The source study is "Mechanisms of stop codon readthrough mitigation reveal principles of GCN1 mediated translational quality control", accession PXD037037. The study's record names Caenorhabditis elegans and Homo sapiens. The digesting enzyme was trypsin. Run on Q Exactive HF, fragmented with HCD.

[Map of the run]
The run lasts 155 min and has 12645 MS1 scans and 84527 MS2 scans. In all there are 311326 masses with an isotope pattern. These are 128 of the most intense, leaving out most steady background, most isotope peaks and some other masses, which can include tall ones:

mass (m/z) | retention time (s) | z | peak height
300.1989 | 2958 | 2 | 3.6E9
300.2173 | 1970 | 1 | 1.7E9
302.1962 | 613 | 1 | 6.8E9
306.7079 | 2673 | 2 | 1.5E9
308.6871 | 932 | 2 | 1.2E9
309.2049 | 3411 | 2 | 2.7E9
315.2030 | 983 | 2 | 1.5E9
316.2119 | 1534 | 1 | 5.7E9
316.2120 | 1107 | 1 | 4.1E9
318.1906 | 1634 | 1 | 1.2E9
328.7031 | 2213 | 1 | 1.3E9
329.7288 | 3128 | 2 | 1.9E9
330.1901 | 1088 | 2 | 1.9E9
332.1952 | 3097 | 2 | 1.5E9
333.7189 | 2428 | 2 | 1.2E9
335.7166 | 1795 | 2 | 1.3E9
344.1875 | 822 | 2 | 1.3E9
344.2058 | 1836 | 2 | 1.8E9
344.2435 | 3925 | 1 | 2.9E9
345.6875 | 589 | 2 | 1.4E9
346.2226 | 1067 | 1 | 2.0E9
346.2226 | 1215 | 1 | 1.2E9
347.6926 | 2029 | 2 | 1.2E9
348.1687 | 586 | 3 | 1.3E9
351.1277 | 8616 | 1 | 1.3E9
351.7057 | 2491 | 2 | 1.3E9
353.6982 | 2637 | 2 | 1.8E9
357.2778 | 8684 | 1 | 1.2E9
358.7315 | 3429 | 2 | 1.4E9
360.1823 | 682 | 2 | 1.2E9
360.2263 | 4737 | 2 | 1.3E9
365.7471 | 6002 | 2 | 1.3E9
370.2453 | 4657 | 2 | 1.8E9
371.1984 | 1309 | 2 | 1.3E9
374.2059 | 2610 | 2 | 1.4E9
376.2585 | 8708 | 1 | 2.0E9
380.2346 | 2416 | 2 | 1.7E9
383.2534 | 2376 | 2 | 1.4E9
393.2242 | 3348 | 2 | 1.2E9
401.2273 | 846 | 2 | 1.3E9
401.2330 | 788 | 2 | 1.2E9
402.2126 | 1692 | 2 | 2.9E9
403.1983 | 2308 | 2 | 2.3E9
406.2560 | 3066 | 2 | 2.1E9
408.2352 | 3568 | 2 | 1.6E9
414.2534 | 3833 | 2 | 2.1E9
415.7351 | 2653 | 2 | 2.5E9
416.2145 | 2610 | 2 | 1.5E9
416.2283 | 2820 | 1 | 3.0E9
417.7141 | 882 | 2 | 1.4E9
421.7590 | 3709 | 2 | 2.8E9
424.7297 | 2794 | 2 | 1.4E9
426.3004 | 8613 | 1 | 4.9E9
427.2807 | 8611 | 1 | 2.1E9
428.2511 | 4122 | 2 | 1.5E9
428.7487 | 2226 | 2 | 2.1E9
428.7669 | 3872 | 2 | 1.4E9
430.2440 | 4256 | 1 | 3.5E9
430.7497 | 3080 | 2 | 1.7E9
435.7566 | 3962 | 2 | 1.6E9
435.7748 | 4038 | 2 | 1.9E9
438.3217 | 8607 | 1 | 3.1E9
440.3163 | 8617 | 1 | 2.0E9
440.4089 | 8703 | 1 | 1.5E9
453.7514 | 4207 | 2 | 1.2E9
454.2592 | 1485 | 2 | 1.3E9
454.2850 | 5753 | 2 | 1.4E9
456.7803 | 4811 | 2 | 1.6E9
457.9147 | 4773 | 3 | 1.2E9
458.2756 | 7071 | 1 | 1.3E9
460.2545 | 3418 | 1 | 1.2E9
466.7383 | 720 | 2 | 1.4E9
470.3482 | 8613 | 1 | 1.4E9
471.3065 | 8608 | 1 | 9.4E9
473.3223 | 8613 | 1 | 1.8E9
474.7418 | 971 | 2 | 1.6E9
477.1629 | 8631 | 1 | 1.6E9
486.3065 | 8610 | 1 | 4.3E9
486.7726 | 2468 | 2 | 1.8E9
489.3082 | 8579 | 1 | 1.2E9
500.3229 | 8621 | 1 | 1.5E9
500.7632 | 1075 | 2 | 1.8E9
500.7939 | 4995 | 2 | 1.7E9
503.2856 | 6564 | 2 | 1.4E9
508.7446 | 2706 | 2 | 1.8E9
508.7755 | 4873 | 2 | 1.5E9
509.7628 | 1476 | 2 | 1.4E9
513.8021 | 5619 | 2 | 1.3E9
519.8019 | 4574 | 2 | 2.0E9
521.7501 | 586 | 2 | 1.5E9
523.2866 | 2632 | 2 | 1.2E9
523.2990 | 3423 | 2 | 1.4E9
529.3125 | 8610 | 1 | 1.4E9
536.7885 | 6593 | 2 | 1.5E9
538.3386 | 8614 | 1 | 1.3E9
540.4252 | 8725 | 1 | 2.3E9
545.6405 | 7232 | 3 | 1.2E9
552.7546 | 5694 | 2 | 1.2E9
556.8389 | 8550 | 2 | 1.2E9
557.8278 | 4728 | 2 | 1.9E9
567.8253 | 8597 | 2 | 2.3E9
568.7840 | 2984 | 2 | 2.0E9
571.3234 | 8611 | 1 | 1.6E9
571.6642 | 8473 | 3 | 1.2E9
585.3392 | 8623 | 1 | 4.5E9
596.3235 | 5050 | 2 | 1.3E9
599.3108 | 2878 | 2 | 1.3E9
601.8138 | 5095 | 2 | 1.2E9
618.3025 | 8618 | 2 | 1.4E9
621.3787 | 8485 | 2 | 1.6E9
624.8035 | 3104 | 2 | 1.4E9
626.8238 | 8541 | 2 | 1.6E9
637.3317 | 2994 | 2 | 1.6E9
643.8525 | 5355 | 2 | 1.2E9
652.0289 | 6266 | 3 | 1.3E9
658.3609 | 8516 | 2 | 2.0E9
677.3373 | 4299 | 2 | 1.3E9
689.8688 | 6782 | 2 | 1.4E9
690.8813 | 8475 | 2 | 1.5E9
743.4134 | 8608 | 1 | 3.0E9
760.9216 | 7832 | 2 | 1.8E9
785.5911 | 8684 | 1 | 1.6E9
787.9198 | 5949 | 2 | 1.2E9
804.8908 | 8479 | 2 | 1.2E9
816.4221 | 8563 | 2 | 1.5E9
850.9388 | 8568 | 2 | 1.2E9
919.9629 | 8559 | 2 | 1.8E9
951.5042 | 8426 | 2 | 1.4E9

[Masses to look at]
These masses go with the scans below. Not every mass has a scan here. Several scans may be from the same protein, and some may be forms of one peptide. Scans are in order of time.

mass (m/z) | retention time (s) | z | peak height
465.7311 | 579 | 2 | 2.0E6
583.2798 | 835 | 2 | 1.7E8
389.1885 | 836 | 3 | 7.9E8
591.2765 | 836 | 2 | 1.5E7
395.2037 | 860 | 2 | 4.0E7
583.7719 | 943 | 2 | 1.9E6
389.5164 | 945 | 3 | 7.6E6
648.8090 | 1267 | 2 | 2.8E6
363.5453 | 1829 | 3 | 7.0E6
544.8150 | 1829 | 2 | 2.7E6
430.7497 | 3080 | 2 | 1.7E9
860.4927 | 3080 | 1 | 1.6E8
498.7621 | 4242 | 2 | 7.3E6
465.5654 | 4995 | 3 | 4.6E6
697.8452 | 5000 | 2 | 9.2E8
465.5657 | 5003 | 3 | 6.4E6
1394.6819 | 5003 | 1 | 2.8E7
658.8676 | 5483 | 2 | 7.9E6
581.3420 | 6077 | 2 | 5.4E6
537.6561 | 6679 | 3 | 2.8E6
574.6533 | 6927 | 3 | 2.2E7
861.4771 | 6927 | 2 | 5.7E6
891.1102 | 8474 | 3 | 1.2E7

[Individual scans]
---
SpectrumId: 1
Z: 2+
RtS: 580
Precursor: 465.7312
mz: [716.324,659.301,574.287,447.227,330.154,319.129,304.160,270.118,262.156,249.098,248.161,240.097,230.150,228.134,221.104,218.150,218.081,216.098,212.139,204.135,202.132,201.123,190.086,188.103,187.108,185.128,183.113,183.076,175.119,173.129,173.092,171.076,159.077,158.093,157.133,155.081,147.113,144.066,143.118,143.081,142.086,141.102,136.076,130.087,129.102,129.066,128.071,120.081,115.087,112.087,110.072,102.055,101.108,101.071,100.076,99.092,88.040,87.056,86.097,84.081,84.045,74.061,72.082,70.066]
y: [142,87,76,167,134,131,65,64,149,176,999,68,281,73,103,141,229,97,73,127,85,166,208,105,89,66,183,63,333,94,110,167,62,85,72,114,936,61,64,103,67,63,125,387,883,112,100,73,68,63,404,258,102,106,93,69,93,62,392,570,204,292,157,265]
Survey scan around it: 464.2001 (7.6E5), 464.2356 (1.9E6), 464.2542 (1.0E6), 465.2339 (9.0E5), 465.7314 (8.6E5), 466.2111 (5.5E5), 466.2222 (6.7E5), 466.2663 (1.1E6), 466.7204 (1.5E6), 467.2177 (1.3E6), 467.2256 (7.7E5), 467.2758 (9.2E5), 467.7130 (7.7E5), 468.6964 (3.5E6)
Annotation: 175.119 [y1 +R], 249.098 [b2 +(pyro)-QH], 158.093 [y1-NH3], 84.045 [a1], 221.104 [a2], 86.097 [imm L/I], 101.071 [imm Q], 102.055 [imm E], 110.072 [imm H], 112.087 [imm R-NH3]
Hits:
#1 (pyro)-QHEQHIR - 35%
#2 none of these - 65%

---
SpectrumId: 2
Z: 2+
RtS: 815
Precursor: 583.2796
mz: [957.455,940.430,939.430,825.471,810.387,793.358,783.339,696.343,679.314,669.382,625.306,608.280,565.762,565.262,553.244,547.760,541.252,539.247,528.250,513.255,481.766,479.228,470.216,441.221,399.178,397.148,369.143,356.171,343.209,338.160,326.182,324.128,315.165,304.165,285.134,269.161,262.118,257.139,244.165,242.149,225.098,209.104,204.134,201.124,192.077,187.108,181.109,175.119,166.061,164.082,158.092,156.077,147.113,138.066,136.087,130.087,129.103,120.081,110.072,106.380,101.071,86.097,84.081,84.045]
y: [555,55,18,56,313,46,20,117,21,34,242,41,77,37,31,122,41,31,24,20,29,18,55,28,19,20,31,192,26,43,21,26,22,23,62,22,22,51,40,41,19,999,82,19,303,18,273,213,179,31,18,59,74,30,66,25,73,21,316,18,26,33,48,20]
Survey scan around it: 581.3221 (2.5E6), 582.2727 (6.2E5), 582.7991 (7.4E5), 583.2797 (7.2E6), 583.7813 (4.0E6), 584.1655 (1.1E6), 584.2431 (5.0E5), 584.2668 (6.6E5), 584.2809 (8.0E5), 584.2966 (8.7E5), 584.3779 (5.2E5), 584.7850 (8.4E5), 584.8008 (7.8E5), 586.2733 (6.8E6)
Annotation: 175.119 [y1 +R], 304.165 [y2 +E], 441.221 [y3 +H], 528.250 [y4 +S], 625.306 [y5 +P], 696.343 [y6 +A], 810.387 [y7 +N], 957.455 [y8 +F], 479.228 [y8++], 547.760 [y9++ +H], 209.104 [b2 +AH], 356.171 [b3 +F], 470.216 [b4 +N], 541.252 [b5 +A], 158.092 [y1-NH3], 608.280 [y5-NH3], 679.314 [y6-NH3], 793.358 [y7-NH3], 940.430 [y8-NH3], 539.247 [y9-NH3++], 338.160 [b3-H2O], 181.109 [a2], 513.255 [a5], 225.098 [int. SH], 257.139 [int. HF-CO], 262.118 [int. FN], 285.134 [int. HF], 399.178 [int. HFN], 84.045 [imm E-H2O], 110.072 [imm H], 120.081 [imm F]
Hits:
#1 AHFNAPSHER - 99%

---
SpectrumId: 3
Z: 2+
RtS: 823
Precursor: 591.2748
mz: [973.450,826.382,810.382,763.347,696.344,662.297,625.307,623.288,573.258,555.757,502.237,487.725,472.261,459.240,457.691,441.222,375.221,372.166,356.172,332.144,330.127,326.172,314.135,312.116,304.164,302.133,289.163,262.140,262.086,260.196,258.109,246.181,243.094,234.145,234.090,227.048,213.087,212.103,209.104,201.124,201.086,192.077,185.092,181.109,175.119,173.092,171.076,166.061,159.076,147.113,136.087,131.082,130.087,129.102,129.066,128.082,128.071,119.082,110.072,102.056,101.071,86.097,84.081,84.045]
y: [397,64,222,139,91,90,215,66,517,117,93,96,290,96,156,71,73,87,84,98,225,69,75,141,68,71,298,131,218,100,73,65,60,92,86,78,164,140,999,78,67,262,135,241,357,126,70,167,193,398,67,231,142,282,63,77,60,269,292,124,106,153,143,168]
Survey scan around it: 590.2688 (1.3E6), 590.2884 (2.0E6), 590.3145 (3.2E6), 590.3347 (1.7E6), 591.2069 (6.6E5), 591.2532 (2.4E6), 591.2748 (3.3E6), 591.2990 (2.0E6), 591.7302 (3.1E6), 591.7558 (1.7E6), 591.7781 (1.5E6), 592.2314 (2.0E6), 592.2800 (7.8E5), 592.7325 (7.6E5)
Annotation: nothing assigned
Hits: no peptide assigned

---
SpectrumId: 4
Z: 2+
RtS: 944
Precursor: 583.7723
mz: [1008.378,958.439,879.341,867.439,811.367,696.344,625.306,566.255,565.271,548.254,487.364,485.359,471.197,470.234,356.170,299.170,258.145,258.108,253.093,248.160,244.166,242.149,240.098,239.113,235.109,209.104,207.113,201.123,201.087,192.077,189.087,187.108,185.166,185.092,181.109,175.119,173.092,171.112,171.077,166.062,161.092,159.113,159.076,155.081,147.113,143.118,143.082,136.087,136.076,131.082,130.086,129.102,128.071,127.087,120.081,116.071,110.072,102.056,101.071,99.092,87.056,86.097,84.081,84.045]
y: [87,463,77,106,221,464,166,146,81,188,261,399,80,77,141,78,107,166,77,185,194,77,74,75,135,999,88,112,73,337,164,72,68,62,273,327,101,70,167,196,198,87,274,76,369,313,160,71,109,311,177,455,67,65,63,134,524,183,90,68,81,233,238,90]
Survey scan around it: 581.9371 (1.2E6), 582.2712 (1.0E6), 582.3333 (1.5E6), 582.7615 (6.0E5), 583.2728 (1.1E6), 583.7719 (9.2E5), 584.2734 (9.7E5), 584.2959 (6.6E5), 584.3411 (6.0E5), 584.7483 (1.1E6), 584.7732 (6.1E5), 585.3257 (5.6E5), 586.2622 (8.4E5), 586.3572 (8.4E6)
Compared with scan 2, the neutral mass is about 0.99 Da heavier. Recurring here: that scan's b2, b3, y1, y5 and y6. Shifted by that mass, divided by the ion's charge: that scan's b4 to 471.197, y7 to 811.367, y8 to 958.439, y9++ to 548.254.
Annotation: 175.119 [y1 +R], 625.306 [y5], 696.344 [y6 +A], 811.367 [y7 +N(deam)], 958.439 [y8 +F], 548.254 [y9++ +H], 209.104 [b2 +AH], 356.170 [b3 +F], 471.197 [b4 +N(deam)], 181.109 [a2], 84.045 [imm E-H2O], 102.056 [imm E], 110.072 [imm H], 120.081 [imm F]
Hits:
#1 AHFN(deam)APSHER - 99%

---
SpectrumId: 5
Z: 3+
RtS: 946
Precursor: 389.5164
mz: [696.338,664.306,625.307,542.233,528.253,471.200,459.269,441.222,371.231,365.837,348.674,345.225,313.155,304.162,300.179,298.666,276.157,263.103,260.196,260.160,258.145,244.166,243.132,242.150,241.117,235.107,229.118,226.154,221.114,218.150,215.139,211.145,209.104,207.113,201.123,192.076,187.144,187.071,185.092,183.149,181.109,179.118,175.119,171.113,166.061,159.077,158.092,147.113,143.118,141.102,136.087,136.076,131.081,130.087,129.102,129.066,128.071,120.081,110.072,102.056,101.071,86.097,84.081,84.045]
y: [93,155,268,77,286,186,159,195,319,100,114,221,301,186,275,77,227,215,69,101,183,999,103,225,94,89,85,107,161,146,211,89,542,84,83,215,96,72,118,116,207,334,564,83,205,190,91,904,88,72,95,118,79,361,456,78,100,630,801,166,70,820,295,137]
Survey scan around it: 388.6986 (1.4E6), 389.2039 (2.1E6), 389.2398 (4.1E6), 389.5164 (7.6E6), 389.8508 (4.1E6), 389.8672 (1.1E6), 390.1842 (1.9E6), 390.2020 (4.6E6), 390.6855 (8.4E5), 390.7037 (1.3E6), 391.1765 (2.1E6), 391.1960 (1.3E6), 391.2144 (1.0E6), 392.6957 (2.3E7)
The same neutral mass as scan 4, in a different charge state and at about the same time. Shared peaks include that scan's b2, b4, y1, y5 and y6.
Annotation: 175.119 [y1 +R], 304.162 [y2 +E], 441.222 [y3 +H], 221.114 [y3++], 528.253 [y4 +S], 625.307 [y5 +P], 313.155 [y5++], 696.338 [y6 +A], 348.674 [y6++], 365.837 [y9+++ +HFN(deam)], 209.104 [b2 +AH], 471.200 [b4 +FN(deam)], 542.233 [b5 +A], 158.092 [y1-NH3], 181.109 [a2], 84.045 [imm E-H2O], 102.056 [imm E], 110.072 [imm H], 120.081 [imm F]
Hits:
#1 AHFN(deam)APSHER - 98%

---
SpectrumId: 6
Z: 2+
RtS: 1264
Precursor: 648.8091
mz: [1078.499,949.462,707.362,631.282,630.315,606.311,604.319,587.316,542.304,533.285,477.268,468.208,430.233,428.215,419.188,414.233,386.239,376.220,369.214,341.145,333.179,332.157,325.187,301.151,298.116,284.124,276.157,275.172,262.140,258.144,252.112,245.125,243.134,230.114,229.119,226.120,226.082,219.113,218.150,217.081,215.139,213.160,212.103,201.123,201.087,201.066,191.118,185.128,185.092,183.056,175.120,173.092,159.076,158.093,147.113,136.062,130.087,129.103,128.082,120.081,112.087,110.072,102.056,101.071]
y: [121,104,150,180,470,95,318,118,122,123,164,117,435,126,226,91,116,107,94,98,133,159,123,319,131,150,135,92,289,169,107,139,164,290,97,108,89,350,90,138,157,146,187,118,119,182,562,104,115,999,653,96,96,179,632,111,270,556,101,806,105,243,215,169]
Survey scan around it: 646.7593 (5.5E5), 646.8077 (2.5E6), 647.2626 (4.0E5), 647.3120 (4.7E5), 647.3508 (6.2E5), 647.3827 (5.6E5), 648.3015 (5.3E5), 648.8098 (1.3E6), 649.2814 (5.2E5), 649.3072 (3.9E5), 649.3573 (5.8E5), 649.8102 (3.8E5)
Annotation: 147.113 [y1 +K], 275.172 [y2 +Q], 376.220 [y3 +T], 477.268 [y4 +T], 606.311 [y5 +E], 707.362 [y6 +T], 949.462 [y8 +NQ], 1078.499 [y9 +E], 219.113 [b2 +FA], 129.103 [y1-H2O], 130.087 [y1-NH3], 258.144 [y2-NH3], 191.118 [a2], 101.071 [imm Q], 102.056 [imm E], 120.081 [imm F]
Hits:
#1 FAENQTETTQK - 99%

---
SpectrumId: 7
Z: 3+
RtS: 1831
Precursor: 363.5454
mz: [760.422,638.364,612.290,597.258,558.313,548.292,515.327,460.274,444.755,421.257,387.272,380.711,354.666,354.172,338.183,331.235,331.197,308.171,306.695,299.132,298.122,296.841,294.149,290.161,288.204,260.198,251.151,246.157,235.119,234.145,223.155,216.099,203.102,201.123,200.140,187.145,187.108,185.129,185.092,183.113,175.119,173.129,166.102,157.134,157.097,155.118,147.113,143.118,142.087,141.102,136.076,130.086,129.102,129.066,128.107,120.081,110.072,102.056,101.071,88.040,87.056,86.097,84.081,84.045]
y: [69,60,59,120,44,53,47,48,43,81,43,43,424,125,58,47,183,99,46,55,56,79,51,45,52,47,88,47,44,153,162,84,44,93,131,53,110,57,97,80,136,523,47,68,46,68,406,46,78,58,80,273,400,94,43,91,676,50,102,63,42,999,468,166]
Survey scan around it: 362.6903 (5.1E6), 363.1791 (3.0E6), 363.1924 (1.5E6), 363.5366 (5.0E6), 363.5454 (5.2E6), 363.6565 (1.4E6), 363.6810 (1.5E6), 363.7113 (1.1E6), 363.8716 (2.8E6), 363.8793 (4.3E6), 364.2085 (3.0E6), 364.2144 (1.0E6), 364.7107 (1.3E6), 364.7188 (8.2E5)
Annotation: 147.113 [y1 +K], 234.145 [y2 +S], 331.197 [y3 +P], 166.102 [y3++], 638.364 [y6 +GIH], 444.755 [y8++ +HI], 296.841 [y8+++], 201.123 [b2 +TV], 338.183 [b3 +H], 129.102 [y1-H2O], 130.086 [y1-NH3], 157.097 [y3-H2O++], 183.113 [b2-H2O], 173.129 [a2], 185.092 [int. PS], 223.155 [int. HI-CO], 235.119 [int. HP], 251.151 [int. HI], 308.171 [int. HIG], 421.257 [int. HIGI], 84.081 [imm K-NH3], 86.097 [imm L/I], 110.072 [imm H]
Hits:
#1 TVHIGIHPSK - 99%

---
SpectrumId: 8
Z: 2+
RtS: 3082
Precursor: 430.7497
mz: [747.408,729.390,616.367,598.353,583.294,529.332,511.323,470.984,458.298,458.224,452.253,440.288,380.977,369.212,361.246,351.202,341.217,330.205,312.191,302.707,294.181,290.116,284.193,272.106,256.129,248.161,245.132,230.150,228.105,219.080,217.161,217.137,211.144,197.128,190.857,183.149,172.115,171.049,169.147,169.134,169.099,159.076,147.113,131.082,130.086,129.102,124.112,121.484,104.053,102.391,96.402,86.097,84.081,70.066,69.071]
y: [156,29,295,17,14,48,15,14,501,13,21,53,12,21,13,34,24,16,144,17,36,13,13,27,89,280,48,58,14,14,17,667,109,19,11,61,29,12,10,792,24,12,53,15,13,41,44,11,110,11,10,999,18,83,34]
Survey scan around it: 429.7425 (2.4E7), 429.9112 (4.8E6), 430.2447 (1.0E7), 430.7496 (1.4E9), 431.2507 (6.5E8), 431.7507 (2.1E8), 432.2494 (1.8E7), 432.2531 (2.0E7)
Annotation: 147.113 [y1 +K], 248.161 [y2 +T], 361.246 [y3 +L], 458.298 [y4 +P], 529.332 [y5 +A], 616.367 [y6 +S], 747.408 [y7 +M], 245.132 [b2 +IM], 129.102 [y1-H2O], 130.086 [y1-NH3], 230.150 [y2-H2O], 440.288 [y4-H2O], 511.323 [y5-H2O], 598.353 [y6-H2O], 729.390 [y7-H2O], 217.137 [a2], 131.082 [int. SA-CO], 159.076 [int. SA], 169.099 [int. AP], 183.149 [int. PL-CO], 211.144 [int. PL], 219.080 [int. MS], 256.129 [int. SAP], 272.106 [int. MSA-H2O], 290.116 [int. MSA], 294.181 [int. PLT-H2O], 312.191 [int. PLT], 369.212 [int. SAPL], 70.066 [imm P], 84.081 [imm K-NH3], 86.097 [imm L/I], 104.053 [imm M]
Hits:
#1 IMSAPLTK - 99%

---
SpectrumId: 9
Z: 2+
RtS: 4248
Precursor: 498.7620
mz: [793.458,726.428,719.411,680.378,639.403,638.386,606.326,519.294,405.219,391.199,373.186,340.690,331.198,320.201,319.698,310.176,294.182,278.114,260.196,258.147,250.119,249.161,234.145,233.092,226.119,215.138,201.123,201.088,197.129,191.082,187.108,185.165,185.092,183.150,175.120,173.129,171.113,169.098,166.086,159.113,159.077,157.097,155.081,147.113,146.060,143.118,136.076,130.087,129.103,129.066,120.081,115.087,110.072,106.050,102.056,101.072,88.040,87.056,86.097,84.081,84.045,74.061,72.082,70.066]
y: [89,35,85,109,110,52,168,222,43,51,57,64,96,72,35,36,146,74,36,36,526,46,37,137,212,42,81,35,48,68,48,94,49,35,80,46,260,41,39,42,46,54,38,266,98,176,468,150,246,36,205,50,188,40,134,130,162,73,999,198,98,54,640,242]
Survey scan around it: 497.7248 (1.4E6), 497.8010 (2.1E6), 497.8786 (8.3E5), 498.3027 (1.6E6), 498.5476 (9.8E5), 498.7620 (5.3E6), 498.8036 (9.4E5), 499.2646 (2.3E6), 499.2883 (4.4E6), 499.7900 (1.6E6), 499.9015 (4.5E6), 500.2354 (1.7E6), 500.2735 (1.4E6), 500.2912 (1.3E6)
Annotation: 147.113 [y1 +K], 294.182 [y2 +F], 519.294 [y4 +PQ], 606.326 [y5 +S], 719.411 [y6 +L], 278.114 [b2 +NY], 391.199 [b3 +L], 129.103 [y1-H2O], 130.087 [y1-NH3], 405.219 [y3-NH3], 373.186 [b3-H2O], 87.056 [a1], 250.119 [a2], 157.097 [int. SP-CO], 173.129 [int. LS-CO], 185.092 [int. SP], 201.123 [int. LS], 226.119 [int. PQ], 70.066 [imm P], 84.045 [imm Q-NH3], 84.081 [imm K-NH3], 86.097 [imm L/I], 101.072 [imm Q], 120.081 [imm F], 136.076 [imm Y]
Hits:
#1 NYLSPQFK - 98%

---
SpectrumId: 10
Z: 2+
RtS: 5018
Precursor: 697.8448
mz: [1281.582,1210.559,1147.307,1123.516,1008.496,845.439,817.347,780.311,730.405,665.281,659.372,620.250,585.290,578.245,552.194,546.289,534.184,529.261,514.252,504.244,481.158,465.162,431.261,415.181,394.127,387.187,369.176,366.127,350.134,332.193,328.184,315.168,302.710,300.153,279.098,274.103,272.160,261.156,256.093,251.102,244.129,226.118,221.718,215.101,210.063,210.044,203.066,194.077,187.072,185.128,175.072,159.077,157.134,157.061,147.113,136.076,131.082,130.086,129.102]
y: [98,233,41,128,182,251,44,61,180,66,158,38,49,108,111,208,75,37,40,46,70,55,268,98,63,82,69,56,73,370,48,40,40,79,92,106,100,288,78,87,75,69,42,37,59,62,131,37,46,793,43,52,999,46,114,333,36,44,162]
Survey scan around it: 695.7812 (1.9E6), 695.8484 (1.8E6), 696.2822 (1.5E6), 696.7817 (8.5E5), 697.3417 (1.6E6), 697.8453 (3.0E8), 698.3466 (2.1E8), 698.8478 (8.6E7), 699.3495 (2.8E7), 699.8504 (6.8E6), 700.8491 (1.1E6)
Annotation: 147.113 [y1 +K], 261.156 [y2 +N], 332.193 [y3 +A], 431.261 [y4 +V], 546.289 [y5 +D], 659.372 [y6 +L], 730.405 [y7 +A], 845.439 [y8 +D], 1008.496 [y9 +Y], 1210.559 [y11 +SD], 185.128 [b2 +LA], 272.160 [b3 +S], 387.187 [b4 +D], 665.281 [b6 +YD], 129.102 [y1-H2O], 130.086 [y1-NH3], 244.129 [y2-NH3], 315.168 [y3-NH3], 529.261 [y5-NH3], 369.176 [b4-H2O], 157.134 [a2], 131.082 [int. AS-CO], 159.077 [int. AS], 175.072 [int. SD-CO], 187.072 [int. DA], 203.066 [int. SD], 215.101 [int. DV], 251.102 [int. DY-CO], 256.093 [int. ASD-H2O], 274.103 [int. ASD], 279.098 [int. DY], 300.153 [int. DAL], 328.184 [int. LDV], 350.134 [int. YDA], 366.127 [int. SDY], 394.127 [int. DYD], 415.181 [int. DALD], 465.162 [int. DYDA], 481.158 [int. SDYD], 136.076 [imm Y]
Hits:
#1 LASDYDALDVANK - 99%

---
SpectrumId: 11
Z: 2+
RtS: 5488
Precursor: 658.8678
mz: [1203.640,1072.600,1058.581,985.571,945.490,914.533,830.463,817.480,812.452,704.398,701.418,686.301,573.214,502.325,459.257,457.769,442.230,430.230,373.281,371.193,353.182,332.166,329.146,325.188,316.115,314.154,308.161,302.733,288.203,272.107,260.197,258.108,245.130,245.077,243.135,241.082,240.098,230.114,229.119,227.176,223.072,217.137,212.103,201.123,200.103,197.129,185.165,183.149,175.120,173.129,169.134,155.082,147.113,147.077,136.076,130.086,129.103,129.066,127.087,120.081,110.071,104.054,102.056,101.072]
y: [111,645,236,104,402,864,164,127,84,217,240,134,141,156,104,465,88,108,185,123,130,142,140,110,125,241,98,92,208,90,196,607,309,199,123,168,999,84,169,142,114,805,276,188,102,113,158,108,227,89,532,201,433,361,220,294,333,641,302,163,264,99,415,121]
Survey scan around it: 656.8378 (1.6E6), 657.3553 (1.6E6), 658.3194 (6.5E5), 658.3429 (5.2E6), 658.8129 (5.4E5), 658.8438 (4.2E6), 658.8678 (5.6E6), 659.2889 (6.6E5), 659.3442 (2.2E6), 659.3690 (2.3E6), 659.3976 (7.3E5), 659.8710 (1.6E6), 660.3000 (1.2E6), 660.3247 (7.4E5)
Compared with scan 8, the neutral mass is about 456.24 Da heavier. Recurring here: scan 8's b2. Shifted by that mass: that scan's y2 to 704.398 (y5 here), y3 to 817.480 (y6 here), y4 to 914.533 (y7 here), y5 to 985.571 (y8 here), y6 to 1072.600 (y9 here).
Annotation: 175.120 [y1 +R], 288.203 [y2 +L], 704.398 [y5 +TK(cm)E], 817.480 [y6 +L], 914.533 [y7 +P], 457.769 [y7++], 985.571 [y8 +A], 1072.600 [y9 +S], 1203.640 [y10 +M], 245.130 [b2 +IM], 332.166 [b3 +S], 314.154 [b3-H2O], 442.230 [b8-NH3++], 217.137 [a2], 102.056 [imm E], 104.054 [imm M]
Hits:
#1 IMSAPLTK(cm)ELR - 70%
#2 none of these - 30%

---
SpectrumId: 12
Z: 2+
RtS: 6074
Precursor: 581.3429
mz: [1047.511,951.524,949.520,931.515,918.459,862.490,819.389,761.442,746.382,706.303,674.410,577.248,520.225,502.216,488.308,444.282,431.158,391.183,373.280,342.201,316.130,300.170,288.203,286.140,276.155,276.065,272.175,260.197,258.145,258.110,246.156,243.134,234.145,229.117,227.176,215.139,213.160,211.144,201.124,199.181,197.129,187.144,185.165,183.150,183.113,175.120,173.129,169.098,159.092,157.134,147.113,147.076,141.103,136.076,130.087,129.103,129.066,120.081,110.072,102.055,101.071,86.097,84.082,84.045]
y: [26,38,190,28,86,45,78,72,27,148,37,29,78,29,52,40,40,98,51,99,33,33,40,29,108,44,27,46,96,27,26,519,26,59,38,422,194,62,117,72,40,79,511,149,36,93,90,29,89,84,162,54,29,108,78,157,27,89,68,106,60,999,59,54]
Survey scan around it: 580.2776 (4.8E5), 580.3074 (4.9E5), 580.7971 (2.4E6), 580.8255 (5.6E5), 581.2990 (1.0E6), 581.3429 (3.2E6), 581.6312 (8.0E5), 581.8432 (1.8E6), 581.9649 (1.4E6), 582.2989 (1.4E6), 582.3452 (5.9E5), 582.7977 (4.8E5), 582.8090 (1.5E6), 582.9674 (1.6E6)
Annotation: 147.113 [y1 +K], 260.197 [y2 +L], 373.280 [y3 +L], 488.308 [y4 +D], 674.410 [y6 +SV], 761.442 [y7 +S], 862.490 [y8 +T], 949.520 [y9 +S], 213.160 [b2 +VL], 129.103 [y1-H2O], 130.087 [y1-NH3], 931.515 [y9-H2O], 185.165 [a2], 342.201 [int. DLL], 84.082 [imm K-NH3], 86.097 [imm L/I]
Hits:
#1 VLSTSSVDLLK - 99%

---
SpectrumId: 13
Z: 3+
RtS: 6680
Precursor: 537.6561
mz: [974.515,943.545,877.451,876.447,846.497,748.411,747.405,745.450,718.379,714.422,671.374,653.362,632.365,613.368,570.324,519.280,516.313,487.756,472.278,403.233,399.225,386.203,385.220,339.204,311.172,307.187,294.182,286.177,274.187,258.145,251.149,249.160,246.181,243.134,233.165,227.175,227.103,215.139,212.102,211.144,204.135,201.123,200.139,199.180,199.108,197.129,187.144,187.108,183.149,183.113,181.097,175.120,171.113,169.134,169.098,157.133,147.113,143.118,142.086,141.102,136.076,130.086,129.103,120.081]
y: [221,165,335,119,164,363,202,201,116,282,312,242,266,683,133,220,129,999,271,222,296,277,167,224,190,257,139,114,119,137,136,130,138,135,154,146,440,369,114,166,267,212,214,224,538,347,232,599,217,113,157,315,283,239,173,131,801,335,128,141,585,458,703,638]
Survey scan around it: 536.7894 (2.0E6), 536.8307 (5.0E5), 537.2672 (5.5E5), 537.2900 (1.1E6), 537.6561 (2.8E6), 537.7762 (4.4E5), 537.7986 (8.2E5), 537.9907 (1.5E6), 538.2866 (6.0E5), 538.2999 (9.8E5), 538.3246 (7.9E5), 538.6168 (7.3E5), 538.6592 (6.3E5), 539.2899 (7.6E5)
Annotation: 147.113 [y1 +K], 403.233 [y3 +QQ], 516.313 [y4 +L], 613.368 [y5 +P], 307.187 [y5++], 714.422 [y6 +T], 171.113 [b2 +AV], 570.324 [b5 +K(cm)VN], 671.374 [b6 +T], 129.103 [y1-H2O], 130.086 [y1-NH3], 258.145 [y2-NH3], 385.220 [y3-H2O], 386.203 [y3-NH3], 339.204 [b3-H2O], 653.362 [b6-H2O], 143.118 [a2]
Hits:
#1 AVK(cm)VNTLITPLQQK - 70%
#2 none of these - 30%

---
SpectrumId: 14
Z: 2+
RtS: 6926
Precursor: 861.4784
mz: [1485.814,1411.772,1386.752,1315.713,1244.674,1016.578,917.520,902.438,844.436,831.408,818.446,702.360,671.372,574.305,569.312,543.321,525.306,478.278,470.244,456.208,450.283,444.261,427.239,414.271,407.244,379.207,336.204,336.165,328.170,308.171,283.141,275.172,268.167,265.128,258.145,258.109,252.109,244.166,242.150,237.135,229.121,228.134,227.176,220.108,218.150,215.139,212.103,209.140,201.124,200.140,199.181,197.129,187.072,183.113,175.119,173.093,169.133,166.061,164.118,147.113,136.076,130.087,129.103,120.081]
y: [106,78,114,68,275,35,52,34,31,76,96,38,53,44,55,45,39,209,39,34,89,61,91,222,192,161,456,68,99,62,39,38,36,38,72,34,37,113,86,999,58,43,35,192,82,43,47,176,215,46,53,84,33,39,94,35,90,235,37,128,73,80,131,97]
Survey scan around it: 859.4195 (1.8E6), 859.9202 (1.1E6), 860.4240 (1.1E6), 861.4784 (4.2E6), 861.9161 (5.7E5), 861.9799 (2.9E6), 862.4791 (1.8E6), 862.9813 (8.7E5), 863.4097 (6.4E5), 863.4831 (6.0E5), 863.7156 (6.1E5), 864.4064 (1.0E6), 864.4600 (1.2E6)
Annotation: 147.113 [y1 +K], 218.150 [y2 +A], 414.271 [y4 +PV], 543.321 [y5 +E], 671.372 [y6 +Q], 818.446 [y7 +F], 917.520 [y8 +V], 1016.578 [y9 +V], 1244.674 [y11 +PM], 1315.713 [y12 +A], 1386.752 [y13 +A], 1485.814 [y14 +V], 237.135 [b2 +VH], 336.204 [b3 +V], 407.244 [b4 +A], 478.278 [b5 +A], 129.103 [y1-H2O], 130.087 [y1-NH3], 200.140 [y2-H2O], 201.124 [y2-NH3], 525.306 [y5-H2O], 209.140 [a2], 450.283 [a5], 169.133 [int. PV-CO], 197.129 [int. PV], 242.150 [int. VAA], 258.109 [int. QE], 268.167 [int. PVA], 308.171 [int. HVA], 328.170 [int. PMV], 379.207 [int. HVAA], 427.239 [int. PMVV], 574.305 [int. PMVVF], 120.081 [imm F]
Hits:
#1 VHVAAPMVVFQEPVAK - 99%

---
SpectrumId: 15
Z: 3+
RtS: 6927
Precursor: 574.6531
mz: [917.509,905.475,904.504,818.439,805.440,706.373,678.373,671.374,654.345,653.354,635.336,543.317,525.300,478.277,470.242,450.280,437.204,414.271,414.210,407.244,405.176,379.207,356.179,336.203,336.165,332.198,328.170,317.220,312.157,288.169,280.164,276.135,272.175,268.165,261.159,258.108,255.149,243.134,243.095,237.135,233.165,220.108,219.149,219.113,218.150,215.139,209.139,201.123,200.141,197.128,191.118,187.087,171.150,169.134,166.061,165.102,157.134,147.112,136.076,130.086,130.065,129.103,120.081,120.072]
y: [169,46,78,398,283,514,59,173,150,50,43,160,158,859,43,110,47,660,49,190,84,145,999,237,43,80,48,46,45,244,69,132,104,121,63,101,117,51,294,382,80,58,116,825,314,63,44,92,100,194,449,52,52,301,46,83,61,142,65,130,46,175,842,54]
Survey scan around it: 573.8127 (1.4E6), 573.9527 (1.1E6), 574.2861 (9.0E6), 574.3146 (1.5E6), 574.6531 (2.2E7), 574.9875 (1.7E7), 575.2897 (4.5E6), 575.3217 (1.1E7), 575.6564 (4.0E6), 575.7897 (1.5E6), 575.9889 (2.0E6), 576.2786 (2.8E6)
Same neutral mass as scan 14, at another charge and at about the same time. Shared peaks include that scan's b5, y1, y2, y4, y5, y6, y7 and y8.
Annotation: 147.112 [y1 +K], 218.150 [y2 +A], 317.220 [y3 +V], 414.271 [y4 +P], 543.317 [y5 +E], 671.374 [y6 +Q], 818.439 [y7 +F], 917.509 [y8 +V], 237.135 [b2 +VH], 336.203 [b3 +V], 407.244 [b4 +A], 478.277 [b5 +A], 288.169 [b6++ +P], 706.373 [b7 +M], 805.440 [b8 +V], 904.504 [b9 +V], 129.103 [y1-H2O], 130.086 [y1-NH3], 200.141 [y2-H2O], 201.123 [y2-NH3], 525.300 [y5-H2O], 654.345 [y6-NH3], 209.139 [a2], 450.280 [a5], 678.373 [a7], 169.134 [int. PV-CO], 197.128 [int. PV], 258.108 [int. QE], 268.165 [int. PVA], 276.135 [int. FQ], 328.170 [int. PMV], 379.207 [int. HVAA], 405.176 [int. FQE], 120.081 [imm F]
Hits:
#1 VHVAAPMVVFQEPVAK - 99%

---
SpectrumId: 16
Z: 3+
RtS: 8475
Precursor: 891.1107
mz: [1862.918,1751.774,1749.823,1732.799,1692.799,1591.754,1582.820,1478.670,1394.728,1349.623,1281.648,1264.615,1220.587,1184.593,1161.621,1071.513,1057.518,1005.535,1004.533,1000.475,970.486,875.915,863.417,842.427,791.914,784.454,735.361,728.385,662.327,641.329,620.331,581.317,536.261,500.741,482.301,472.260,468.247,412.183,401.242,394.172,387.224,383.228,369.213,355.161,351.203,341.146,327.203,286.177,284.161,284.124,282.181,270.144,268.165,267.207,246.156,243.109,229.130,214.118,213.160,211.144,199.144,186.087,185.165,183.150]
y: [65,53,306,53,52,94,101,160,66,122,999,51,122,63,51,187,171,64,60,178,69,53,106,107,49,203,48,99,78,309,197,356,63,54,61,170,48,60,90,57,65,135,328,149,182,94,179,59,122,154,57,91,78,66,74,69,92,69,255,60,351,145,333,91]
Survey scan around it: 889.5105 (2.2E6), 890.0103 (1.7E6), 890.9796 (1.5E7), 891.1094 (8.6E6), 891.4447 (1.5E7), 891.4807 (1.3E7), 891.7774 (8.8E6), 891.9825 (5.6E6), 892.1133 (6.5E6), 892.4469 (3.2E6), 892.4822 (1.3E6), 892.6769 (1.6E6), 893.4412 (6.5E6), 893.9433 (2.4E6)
Annotation: 246.156 [y2 +AR], 581.317 [y5 +PTH], 728.385 [y6 +F], 842.427 [y7 +N], 970.486 [y8 +Q], 1057.518 [y9 +S], 1220.587 [y10 +Y], 1349.623 [y11 +E], 1478.670 [y12 +E], 1591.754 [y13 +L], 1692.799 [y14 +T], 1749.823 [y15 +G], 1862.918 [y16 +I], 213.160 [b2 +IV], 327.203 [b3 +N], 229.130 [y2-NH3], 1732.799 [y15-NH3], 185.165 [a2], 243.109 [int. NAG], 284.124 [int. PAD], 341.146 [int. GPAD], 355.161 [int. PADA], 468.247 [int. PADAI]
Hits:
#1 IVNAGPADAIGTLEEYSQNFPTHAR - 99%

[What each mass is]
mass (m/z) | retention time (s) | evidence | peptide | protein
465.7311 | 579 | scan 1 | (pyro)-QHEQHIR (only a guess) | tdo-2, if the peptide is right
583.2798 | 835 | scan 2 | AHFNAPSHER | rpl-26
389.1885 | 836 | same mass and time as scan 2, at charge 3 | AHFNAPSHER | rpl-26
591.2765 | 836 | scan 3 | no label | -
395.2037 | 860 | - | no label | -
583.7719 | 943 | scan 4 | AHFN(deam)APSHER | rpl-26
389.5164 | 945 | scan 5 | AHFN(deam)APSHER | rpl-26
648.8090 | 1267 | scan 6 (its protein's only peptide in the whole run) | FAENQTETTQK | Major sperm protein (Q1XFY6) (rests on one peptide)
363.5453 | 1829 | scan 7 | TVHIGIHPSK | rpl-26
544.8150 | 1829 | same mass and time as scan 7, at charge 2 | TVHIGIHPSK | rpl-26
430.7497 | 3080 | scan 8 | IMSAPLTK | rpl-26
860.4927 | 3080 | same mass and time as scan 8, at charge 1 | IMSAPLTK | rpl-26
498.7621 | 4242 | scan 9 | NYLSPQFK | uggt-1
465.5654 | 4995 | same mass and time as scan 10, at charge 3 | LASDYDALDVANK | rpl-23A.2
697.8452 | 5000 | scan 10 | LASDYDALDVANK | rpl-23A.2
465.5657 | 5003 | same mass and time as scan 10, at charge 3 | LASDYDALDVANK | rpl-23A.2
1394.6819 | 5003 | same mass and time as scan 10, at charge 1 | LASDYDALDVANK | rpl-23A.2
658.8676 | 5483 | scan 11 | IMSAPLTK(cm)ELR (uncertain) | rpl-26, if the peptide is right
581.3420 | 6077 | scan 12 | VLSTSSVDLLK | uggt-1
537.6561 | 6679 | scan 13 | AVK(cm)VNTLITPLQQK (uncertain) | rpl-23A.2, if the peptide is right
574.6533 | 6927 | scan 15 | VHVAAPMVVFQEPVAK | Lipid scramblase CLPTM1L (Q95QB1)
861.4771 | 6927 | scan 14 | VHVAAPMVVFQEPVAK | Lipid scramblase CLPTM1L (Q95QB1)
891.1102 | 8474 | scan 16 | IVNAGPADAIGTLEEYSQNFPTHAR | uggt-1

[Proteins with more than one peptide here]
- Scans 2, 4, 5, 7 and 8: 3 peptides of Large ribosomal subunit protein uL24 (rpl-26, Q19869). These scans cover residues 17-26, 29-36 and 93-102 of its 142 residues. Scan 11 may belong here too.
- Scans 9, 12 and 16: 3 peptides of UDP-Glucose Glycoprotein glucosylTransferase (uggt-1, Q9GPA0). These scans cover residues 88-98, 296-320 and 1239-1246 of its 1493 residues.